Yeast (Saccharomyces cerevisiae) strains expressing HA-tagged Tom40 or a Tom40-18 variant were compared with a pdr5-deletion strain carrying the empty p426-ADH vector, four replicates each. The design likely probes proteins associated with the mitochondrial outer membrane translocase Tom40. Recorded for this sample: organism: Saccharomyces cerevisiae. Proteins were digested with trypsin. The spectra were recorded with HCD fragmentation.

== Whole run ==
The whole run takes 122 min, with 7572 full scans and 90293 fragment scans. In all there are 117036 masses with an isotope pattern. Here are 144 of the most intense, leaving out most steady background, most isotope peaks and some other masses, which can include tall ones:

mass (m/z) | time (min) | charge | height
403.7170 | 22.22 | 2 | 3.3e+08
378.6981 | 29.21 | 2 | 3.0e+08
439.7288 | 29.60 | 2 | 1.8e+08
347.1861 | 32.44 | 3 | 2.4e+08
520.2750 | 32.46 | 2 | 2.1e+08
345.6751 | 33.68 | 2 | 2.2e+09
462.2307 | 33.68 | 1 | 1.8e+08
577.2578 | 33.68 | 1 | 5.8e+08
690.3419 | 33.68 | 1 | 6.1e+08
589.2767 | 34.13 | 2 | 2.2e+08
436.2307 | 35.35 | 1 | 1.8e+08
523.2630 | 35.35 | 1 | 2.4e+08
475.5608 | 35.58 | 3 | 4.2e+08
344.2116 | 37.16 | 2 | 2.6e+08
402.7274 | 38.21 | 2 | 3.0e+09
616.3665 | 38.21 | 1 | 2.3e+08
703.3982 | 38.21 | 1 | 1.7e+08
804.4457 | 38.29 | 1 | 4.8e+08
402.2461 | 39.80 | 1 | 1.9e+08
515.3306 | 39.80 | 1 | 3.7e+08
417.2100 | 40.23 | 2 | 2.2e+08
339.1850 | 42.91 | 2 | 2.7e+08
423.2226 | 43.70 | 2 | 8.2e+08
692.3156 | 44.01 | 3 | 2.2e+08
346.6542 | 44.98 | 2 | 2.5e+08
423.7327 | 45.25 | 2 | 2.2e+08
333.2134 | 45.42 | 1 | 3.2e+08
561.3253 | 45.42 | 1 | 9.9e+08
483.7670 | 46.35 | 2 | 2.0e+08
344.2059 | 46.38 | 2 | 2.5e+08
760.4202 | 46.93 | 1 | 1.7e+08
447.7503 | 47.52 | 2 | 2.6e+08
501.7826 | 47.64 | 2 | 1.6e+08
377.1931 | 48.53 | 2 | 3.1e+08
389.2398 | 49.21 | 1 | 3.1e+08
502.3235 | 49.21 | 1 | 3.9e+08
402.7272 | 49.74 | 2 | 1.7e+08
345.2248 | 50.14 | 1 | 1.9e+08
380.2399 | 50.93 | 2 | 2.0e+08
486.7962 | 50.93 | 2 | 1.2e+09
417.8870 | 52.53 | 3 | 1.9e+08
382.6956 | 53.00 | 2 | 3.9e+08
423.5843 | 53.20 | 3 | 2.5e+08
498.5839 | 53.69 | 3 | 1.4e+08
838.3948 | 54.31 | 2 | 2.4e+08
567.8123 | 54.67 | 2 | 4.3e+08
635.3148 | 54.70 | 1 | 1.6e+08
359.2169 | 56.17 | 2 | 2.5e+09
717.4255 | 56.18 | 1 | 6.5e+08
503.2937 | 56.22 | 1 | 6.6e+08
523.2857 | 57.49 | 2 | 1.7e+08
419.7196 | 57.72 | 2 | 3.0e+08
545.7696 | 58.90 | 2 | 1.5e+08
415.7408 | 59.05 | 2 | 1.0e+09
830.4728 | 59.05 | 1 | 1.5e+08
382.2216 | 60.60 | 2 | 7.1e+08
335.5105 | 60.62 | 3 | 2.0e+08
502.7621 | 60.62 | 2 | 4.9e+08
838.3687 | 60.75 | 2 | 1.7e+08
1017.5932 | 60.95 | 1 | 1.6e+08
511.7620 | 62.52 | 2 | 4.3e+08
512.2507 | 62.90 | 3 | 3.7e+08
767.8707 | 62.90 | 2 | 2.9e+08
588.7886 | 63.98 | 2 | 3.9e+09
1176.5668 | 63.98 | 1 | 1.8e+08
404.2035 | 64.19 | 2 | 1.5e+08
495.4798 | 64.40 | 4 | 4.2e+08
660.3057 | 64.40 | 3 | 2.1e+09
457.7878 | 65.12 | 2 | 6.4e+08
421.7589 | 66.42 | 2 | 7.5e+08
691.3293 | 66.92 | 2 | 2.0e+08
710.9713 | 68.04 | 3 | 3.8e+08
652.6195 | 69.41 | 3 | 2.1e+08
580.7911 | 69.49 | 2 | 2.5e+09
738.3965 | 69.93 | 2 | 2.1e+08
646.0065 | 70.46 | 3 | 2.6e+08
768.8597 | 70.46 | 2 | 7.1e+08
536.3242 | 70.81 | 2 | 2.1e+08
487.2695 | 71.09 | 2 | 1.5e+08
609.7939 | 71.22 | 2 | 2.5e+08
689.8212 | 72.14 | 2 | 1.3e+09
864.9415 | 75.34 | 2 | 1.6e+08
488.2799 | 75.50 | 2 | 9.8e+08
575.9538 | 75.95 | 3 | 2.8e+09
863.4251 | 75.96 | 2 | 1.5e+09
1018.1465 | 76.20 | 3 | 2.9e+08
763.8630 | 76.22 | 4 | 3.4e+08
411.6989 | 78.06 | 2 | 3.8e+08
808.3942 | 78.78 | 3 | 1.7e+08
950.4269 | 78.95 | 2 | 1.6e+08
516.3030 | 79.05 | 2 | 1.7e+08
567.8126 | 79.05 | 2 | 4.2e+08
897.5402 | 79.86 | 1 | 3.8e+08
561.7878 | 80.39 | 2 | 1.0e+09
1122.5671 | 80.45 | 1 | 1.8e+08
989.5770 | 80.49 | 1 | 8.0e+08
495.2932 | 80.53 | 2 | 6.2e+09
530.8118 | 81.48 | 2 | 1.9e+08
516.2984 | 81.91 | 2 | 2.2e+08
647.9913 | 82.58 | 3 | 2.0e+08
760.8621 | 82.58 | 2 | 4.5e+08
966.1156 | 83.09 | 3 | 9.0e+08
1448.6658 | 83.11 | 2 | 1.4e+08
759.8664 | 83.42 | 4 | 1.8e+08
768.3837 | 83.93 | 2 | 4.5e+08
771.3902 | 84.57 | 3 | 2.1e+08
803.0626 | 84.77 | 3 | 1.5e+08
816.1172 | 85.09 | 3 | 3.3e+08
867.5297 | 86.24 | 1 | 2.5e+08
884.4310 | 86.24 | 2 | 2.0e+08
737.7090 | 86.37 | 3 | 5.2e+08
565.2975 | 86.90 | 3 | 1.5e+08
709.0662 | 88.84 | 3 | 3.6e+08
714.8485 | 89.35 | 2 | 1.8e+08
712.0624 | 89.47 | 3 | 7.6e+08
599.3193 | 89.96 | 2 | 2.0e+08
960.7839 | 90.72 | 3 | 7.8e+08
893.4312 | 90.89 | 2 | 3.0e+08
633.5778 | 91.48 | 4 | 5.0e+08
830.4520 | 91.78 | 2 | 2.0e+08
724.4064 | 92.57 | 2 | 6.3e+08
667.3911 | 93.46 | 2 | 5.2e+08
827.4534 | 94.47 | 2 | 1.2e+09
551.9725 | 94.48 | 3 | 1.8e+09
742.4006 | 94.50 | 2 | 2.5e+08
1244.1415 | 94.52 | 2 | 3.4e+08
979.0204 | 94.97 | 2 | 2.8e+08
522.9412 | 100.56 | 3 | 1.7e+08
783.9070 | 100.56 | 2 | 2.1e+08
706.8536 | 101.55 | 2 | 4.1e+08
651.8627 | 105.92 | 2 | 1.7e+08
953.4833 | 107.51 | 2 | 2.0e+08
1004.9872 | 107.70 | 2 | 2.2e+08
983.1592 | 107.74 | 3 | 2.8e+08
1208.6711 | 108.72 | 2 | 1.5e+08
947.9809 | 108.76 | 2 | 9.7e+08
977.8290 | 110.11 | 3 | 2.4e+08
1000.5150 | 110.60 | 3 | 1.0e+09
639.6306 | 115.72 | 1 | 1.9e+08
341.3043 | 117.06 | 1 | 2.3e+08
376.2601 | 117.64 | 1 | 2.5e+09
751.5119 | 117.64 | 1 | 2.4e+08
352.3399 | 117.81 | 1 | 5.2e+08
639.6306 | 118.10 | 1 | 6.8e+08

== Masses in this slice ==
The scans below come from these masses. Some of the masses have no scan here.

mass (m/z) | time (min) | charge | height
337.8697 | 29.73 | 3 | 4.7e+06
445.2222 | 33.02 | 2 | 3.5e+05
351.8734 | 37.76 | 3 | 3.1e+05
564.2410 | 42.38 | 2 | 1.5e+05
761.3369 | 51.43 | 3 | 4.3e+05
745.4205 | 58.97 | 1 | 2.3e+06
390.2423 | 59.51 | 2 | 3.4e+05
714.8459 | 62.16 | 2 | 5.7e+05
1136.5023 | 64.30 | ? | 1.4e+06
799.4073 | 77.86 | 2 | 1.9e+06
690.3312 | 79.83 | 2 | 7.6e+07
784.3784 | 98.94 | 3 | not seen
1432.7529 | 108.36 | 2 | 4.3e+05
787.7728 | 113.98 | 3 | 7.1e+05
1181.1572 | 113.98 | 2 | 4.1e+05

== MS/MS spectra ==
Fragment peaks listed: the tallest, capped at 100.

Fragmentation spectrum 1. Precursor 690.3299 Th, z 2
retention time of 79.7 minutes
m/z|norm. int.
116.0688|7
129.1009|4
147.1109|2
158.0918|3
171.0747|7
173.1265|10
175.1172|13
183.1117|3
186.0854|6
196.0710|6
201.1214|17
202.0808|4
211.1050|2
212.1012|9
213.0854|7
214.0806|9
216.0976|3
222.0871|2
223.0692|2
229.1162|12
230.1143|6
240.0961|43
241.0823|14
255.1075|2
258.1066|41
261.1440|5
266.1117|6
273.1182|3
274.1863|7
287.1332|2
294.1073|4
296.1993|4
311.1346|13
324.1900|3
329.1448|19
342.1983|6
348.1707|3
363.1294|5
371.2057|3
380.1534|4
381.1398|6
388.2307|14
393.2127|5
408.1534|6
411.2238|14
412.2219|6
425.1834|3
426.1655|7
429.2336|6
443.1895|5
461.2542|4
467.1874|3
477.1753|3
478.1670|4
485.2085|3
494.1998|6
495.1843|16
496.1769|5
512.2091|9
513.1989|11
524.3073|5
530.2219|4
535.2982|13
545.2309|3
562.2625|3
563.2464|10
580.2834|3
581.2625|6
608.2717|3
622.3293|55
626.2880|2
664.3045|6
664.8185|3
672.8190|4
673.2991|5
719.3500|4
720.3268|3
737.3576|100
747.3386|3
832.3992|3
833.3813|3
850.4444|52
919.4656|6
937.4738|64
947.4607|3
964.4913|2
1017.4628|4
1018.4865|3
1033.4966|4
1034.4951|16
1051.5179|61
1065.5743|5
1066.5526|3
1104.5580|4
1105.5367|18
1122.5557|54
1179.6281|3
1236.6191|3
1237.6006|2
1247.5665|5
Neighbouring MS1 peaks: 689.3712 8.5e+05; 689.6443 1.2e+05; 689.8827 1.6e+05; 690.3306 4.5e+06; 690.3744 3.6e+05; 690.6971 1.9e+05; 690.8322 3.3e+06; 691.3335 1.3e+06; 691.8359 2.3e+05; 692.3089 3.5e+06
Marked peaks: no ion series assigned
Best candidate: unassigned

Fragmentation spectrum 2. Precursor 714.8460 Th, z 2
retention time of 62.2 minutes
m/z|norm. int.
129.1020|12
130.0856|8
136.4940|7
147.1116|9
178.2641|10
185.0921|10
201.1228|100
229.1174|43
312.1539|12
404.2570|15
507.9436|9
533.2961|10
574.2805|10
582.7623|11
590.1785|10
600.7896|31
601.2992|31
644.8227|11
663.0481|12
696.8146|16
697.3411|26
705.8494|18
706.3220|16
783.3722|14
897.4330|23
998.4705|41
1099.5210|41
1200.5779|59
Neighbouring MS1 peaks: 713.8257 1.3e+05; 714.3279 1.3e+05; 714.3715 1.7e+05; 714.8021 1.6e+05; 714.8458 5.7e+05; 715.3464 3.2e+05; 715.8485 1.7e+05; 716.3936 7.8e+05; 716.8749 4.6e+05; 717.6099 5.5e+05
Marked peaks:
147.1116 y1 +K
404.2570 y3 +KE
533.2961 y4 +E
897.4330 y7 +NSY
998.4705 y8 +T
1099.5210 y9 +T
1200.5779 y10 +T
600.7896 y10²⁺
229.1174 b2 +DI
129.1020 y1-H2O
130.0856 y1-NH3
312.1539 b3-H2O
201.1228 a2
705.8494 prec-H2O²⁺
706.3220 prec-NH3²⁺
Best candidate: DITTTNSYEKEK
Confidence in the match: almost certain
Alternatives: n/a

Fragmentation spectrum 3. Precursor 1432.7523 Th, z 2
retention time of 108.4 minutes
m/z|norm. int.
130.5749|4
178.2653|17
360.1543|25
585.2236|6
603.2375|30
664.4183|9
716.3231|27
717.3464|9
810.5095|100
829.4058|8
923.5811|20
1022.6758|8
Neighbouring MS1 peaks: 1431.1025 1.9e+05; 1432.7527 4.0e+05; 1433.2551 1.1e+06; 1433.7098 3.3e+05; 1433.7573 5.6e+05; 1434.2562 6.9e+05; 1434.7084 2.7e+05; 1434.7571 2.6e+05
Marked peaks:
810.5095 y7
923.5811 y8 +L
1022.6758 y9 +V
603.2375 b5
716.3231 b6 +L
829.4058 b7 +L
585.2236 b5-H2O
360.1543 PFD internal
Best candidate: [Acetyl]-SNPFDLLGNDVEDADVVVLPPKEIVK
Confidence in the match: about even
Alternatives: n/a

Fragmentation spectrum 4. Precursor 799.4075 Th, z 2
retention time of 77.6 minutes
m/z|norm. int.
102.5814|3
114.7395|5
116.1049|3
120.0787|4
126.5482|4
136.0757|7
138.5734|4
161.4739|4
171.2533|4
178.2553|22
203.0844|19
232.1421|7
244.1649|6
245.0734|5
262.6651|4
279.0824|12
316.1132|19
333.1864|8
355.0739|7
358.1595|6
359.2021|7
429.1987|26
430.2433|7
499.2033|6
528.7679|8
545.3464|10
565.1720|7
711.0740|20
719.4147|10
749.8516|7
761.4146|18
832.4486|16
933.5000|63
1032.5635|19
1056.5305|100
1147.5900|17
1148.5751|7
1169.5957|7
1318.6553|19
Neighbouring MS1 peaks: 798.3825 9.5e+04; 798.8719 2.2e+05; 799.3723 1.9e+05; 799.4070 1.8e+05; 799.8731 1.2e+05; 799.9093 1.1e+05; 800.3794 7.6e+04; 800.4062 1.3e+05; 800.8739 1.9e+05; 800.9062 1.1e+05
Marked peaks:
359.2021 y3 +PSR
430.2433 y4 +A
1056.5305 y10
528.7679 y10²⁺
358.1595 b3 +IDE
429.1987 b4 +A
1318.6553 b13-H2O
316.1132 DEA internal
Best candidate: IDEALPAESELAPSR
Confidence in the match: highly likely
Alternatives: n/a

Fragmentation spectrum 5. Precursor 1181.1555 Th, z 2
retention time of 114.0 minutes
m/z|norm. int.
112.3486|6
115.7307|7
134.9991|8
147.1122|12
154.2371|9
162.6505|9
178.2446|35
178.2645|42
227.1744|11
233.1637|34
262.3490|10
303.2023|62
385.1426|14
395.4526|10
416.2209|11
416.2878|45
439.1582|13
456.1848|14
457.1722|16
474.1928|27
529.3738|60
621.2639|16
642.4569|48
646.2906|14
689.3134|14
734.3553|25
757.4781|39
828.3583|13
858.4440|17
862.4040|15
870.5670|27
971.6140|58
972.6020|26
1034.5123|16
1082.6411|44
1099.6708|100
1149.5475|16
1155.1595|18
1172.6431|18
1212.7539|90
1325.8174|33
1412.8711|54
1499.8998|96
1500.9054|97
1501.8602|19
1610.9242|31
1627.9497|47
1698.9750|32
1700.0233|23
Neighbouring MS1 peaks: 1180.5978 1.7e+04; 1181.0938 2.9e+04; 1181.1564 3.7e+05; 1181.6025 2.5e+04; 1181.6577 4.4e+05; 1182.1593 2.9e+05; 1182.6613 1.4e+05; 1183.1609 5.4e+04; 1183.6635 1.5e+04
Marked peaks:
147.1122 y1 +K
303.2023 y3 +GV
416.2878 y4 +L
529.3738 y5 +L
642.4569 y6 +I
757.4781 y7 +D
870.5670 y8 +L
971.6140 y9 +T
1099.6708 y10 +Q
1212.7539 y11 +I
1325.8174 y12 +L
1412.8711 y13 +S
1499.8998 y14 +S
1627.9497 y15 +Q
1698.9750 y16 +A
734.3553 b8
862.4040 b9 +Q
1149.5475 b12 +SSL
1082.6411 y10-NH3
1610.9242 y15-NH3
646.2906 b7-NH3
233.1637 a2
1172.6431 prec-NH3²⁺
227.1744 LI internal
1500.9054 y14 13C
Best candidate: IFSGGSNAQSSLIQTLDILLGVK
Confidence in the match: almost certain
Alternatives: n/a

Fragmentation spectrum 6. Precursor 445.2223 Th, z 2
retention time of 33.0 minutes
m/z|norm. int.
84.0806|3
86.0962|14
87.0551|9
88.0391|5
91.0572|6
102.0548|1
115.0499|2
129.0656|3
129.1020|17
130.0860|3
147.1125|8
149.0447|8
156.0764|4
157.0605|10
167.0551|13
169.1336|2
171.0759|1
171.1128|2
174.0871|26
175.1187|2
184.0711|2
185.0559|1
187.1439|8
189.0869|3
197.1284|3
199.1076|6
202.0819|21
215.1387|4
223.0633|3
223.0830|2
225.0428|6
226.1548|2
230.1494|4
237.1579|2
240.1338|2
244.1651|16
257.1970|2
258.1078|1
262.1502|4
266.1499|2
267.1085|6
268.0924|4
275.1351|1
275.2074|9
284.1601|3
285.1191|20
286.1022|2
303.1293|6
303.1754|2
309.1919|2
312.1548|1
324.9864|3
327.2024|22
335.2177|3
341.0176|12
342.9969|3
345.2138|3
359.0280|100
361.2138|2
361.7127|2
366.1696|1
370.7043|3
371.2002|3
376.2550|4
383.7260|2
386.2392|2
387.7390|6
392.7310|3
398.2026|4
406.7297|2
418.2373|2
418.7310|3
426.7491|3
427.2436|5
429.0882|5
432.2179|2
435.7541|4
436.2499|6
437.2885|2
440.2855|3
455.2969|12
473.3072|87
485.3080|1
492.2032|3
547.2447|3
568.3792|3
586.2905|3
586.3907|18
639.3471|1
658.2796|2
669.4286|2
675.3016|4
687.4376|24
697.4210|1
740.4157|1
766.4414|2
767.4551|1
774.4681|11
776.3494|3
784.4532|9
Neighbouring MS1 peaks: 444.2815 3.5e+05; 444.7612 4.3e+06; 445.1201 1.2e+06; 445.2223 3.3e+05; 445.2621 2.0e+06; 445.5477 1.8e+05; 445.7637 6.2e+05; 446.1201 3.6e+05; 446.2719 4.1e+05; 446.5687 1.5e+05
Marked peaks:
175.1187 y1 +R
303.1754 y2 +Q
432.2179 y3 +E
547.2447 y4 +D
675.3016 y5 +Q
776.3494 y6 +T
215.1387 b2 +LT
658.2796 y5-NH3
197.1284 b2-H2O
187.1439 a2
86.0962 Imm-L/I
88.0391 Imm-D
102.0548 Imm-E
Best candidate: LTQDEQR
Confidence in the match: highly likely
Alternatives: n/a
Likely also present: NSTIPTKK, charge 2, m/z 444.76; its peaks: y1 147.1125, b2 202.0819, y2 275.2074, b3 303.1293, y3 376.2550, y4 473.3072, y5 586.3907, y6 687.4376, y7 774.4681

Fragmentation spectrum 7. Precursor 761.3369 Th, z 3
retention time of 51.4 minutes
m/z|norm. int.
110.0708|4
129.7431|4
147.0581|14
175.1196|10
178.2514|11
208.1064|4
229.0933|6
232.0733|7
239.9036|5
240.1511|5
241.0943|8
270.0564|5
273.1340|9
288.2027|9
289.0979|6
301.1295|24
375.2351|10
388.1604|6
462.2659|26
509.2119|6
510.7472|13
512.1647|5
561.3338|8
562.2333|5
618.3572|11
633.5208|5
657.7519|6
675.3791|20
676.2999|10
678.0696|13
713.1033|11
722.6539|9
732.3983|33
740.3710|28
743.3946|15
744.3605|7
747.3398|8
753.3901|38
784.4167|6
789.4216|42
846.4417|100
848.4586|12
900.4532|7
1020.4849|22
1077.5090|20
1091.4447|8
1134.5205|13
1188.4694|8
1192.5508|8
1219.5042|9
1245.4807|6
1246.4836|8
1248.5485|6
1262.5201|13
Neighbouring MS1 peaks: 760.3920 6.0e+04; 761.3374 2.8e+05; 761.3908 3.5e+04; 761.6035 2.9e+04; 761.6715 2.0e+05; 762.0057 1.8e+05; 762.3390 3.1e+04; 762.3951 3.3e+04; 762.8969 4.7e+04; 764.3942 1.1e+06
Marked peaks:
175.1196 y1 +R
288.2027 y2 +L
375.2351 y3 +S
462.2659 y4 +S
561.3338 y5 +V
618.3572 y6 +G
675.3791 y7 +G
732.3983 y8 +G
789.4216 y9 +G
846.4417 y10 +G
1020.4849 y11 +C[+71.0371]
510.7472 y11²⁺
1077.5090 y12 +G
1134.5205 y13 +G
301.1295 b2 +HY
388.1604 b3 +S
229.0933 b4-H2O²⁺
273.1340 a2
232.0733 GC[+71.0371] internal
289.0979 GGC[+71.0371] internal
110.0708 Imm-H
Best candidate: HYSSSRSGGGGGGGGC[+71.0371]GGGGGVSSLR at M+1
Confidence in the match: highly likely
Alternatives: n/a

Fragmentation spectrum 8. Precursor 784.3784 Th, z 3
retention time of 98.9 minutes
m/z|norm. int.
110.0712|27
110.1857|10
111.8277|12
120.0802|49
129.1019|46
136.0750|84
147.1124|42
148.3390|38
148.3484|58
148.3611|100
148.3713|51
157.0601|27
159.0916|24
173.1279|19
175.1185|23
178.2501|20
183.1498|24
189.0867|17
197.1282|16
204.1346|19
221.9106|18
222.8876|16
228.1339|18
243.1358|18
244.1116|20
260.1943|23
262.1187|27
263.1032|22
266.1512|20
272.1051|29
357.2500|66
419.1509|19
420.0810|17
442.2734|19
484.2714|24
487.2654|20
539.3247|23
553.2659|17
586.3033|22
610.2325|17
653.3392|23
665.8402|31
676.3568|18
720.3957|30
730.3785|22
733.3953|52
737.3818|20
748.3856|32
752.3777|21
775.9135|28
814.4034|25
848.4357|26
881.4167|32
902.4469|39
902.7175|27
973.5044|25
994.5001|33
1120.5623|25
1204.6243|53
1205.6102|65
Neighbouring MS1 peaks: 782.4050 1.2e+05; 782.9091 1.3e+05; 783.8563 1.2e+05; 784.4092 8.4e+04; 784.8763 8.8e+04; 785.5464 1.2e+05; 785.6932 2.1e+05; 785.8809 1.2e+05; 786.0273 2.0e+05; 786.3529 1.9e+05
Marked peaks: no ion series assigned
Best candidate: no confident match

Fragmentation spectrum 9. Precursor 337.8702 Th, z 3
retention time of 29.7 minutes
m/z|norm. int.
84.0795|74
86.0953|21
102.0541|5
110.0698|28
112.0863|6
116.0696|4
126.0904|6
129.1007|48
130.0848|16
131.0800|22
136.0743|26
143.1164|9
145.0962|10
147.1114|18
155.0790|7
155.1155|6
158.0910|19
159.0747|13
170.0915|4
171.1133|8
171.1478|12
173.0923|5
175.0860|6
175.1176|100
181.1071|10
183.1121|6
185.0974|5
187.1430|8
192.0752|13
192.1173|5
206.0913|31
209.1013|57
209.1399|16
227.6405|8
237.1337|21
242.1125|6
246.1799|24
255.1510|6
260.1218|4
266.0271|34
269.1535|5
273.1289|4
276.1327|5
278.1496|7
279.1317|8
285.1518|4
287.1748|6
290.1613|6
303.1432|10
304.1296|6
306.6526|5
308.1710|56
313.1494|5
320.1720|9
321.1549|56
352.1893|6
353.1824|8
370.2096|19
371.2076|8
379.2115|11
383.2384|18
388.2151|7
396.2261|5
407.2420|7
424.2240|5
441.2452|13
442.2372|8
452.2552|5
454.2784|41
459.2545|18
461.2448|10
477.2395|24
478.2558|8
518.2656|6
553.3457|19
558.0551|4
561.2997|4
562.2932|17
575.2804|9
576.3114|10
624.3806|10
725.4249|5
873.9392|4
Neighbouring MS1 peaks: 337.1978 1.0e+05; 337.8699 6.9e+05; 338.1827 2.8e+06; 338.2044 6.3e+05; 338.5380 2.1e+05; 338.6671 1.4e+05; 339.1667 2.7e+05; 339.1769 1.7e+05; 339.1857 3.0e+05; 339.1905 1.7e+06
Marked peaks:
147.1114 y1 +K
246.1799 y2 +V
383.2384 y3 +H
454.2784 y4 +A
227.6405 y4²⁺
553.3457 y5 +V
624.3806 y6 +A
725.4249 y7 +T
287.1748 b3 +KSA
388.2151 b4 +T
459.2545 b5 +A
129.1007 y1-H2O
130.0848 y1-NH3
370.2096 b4-H2O
441.2452 b5-H2O
442.2372 b5-NH3
242.1125 SAT-H2O internal
260.1218 SAT internal
308.1710 VAH internal
84.0795 Imm-K-NH3
110.0698 Imm-H
Best candidate: KSATAVAHVK
Confidence in the match: almost certain
Alternatives: n/a

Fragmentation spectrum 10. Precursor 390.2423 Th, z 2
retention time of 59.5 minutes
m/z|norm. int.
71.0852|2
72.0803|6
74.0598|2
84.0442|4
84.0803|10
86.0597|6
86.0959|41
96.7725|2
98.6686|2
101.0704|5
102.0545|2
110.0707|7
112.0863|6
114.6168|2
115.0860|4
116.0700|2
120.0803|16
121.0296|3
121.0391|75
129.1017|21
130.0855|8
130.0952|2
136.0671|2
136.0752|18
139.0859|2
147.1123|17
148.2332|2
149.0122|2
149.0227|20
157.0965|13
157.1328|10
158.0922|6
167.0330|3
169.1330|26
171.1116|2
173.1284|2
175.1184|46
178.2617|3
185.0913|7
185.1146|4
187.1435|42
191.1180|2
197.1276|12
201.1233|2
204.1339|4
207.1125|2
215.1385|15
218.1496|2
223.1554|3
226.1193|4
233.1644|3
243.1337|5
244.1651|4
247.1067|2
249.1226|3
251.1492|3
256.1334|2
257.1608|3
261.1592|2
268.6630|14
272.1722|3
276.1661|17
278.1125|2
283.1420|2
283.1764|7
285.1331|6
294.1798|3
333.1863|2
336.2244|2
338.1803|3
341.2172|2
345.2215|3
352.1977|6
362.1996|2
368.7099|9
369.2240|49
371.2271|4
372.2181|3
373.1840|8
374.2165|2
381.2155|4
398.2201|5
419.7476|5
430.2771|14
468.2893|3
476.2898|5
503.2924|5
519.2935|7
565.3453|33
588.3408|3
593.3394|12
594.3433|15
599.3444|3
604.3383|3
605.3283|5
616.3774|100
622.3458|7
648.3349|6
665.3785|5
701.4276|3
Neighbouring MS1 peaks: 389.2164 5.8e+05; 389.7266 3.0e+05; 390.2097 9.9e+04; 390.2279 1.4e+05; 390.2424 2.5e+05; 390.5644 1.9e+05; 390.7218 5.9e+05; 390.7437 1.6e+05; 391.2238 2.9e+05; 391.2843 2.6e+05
Marked peaks:
175.1184 y1 +R
272.1722 y2 +P
369.2240 y3 +P
468.2893 y4 +V
565.3453 y5 +P
283.1764 y5²⁺
215.1385 b2 +TI
158.0922 y1-NH3
352.1977 y3-NH3
197.1276 b2-H2O
294.1798 b3-H2O
74.0598 a1
187.1435 a2
72.0803 Imm-V
86.0959 Imm-L/I
112.0863 Imm-R-NH3
Best candidate: TIPVPPR
Confidence in the match: highly likely
Alternatives: n/a

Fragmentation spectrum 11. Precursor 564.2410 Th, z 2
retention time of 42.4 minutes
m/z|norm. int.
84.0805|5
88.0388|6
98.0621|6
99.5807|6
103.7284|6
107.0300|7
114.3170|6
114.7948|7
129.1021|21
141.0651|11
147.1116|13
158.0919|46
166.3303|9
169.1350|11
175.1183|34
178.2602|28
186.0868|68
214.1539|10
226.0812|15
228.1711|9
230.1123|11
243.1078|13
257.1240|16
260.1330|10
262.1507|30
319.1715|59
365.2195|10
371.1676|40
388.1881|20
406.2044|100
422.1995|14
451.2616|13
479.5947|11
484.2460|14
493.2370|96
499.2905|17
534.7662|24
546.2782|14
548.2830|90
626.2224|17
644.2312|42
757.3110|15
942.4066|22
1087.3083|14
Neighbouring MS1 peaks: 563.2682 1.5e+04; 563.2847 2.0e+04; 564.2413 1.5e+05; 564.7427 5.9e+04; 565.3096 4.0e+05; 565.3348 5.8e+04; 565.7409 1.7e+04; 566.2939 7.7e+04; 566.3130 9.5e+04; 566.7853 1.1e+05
Marked peaks:
175.1183 y1 +R
262.1507 y2 +S
319.1715 y3 +G
406.2044 y4 +S
493.2370 y5 +S
644.2312 y6 +C[+47.9847]
757.3110 y7 +I
942.4066 y9 +GQ
186.0868 b2 +NA
243.1078 b3 +G
371.1676 b4 +Q
484.2460 b5 +I
388.1881 y4-H2O
626.2224 y6-H2O
226.0812 b3-NH3
158.0919 a2
257.1240 AGQ internal
Best candidate: NAGQIC[+47.9847]SSGSR
Confidence in the match: about even
Alternatives: n/a

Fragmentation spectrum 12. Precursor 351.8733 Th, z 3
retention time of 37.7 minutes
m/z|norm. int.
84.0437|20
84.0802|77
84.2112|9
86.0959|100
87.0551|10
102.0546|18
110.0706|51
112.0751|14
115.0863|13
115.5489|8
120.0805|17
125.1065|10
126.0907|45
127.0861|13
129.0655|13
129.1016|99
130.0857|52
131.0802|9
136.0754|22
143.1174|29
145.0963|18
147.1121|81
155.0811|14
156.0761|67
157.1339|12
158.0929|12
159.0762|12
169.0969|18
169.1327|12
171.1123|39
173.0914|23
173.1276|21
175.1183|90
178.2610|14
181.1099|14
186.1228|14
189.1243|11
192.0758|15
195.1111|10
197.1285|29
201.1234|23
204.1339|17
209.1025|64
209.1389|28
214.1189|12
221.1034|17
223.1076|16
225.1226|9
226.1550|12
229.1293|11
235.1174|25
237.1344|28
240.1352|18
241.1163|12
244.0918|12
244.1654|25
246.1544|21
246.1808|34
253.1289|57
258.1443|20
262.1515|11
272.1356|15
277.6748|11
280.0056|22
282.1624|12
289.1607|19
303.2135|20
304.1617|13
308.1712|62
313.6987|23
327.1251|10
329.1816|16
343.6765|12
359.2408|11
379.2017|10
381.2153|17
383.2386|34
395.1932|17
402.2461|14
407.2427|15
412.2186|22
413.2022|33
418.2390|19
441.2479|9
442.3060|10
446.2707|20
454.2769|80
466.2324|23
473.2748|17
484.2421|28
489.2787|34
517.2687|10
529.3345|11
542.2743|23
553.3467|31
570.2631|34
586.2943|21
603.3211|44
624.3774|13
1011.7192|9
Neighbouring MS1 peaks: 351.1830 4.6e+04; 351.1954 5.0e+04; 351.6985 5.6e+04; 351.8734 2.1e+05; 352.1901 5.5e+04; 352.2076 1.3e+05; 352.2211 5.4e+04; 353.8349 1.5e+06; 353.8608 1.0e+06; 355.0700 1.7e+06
Compared with scan 9, the neutral mass is about 42.01 Da heavier. The peaks in common include that scan's y1, y2, y3, y4, y5 and y6. Shifted by that mass: that scan's b3 to 329.1816.
Marked peaks:
147.1121 y1 +K
246.1808 y2 +V
383.2386 y3 +H
454.2769 y4 +A
553.3467 y5 +V
624.3774 y6 +A
171.1123 b1 +[Acetyl]-K
258.1443 b2 +S
329.1816 b3 +A
129.1016 y1-H2O
130.0857 y1-NH3
240.1352 b2-H2O
241.1163 b2-NH3
412.2186 b4-H2O
413.2022 b4-NH3
484.2421 b5-NH3
143.1174 a1
308.1712 VAH internal
84.0802 Imm-K-NH3
110.0706 Imm-H
Best candidate: [Acetyl]-KSATAVAHVK
Confidence in the match: more likely than not
Alternatives: K[Acetyl]SATAVAHVK [less likely]

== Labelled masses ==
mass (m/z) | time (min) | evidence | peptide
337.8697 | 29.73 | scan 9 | KSATAVAHVK
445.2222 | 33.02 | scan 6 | LTQDEQR
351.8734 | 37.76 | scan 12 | [Acetyl]-KSATAVAHVK (site uncertain)
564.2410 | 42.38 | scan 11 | NAGQIC[+47.9847]SSGSR (only a guess)
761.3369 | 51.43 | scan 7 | HYSSSRSGGGGGGGGC[+71.0371]GGGGGVSSLR at M+1
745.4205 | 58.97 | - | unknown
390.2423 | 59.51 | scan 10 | TIPVPPR
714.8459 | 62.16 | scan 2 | DITTTNSYEKEK
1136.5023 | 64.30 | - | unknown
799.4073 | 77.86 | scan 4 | IDEALPAESELAPSR
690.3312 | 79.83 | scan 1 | unknown
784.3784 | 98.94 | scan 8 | unknown
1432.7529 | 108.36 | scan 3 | [Acetyl]-SNPFDLLGNDVEDADVVVLPPKEIVK (uncertain)
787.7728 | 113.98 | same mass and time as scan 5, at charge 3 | IFSGGSNAQSSLIQTLDILLGVK
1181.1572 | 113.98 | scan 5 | IFSGGSNAQSSLIQTLDILLGVK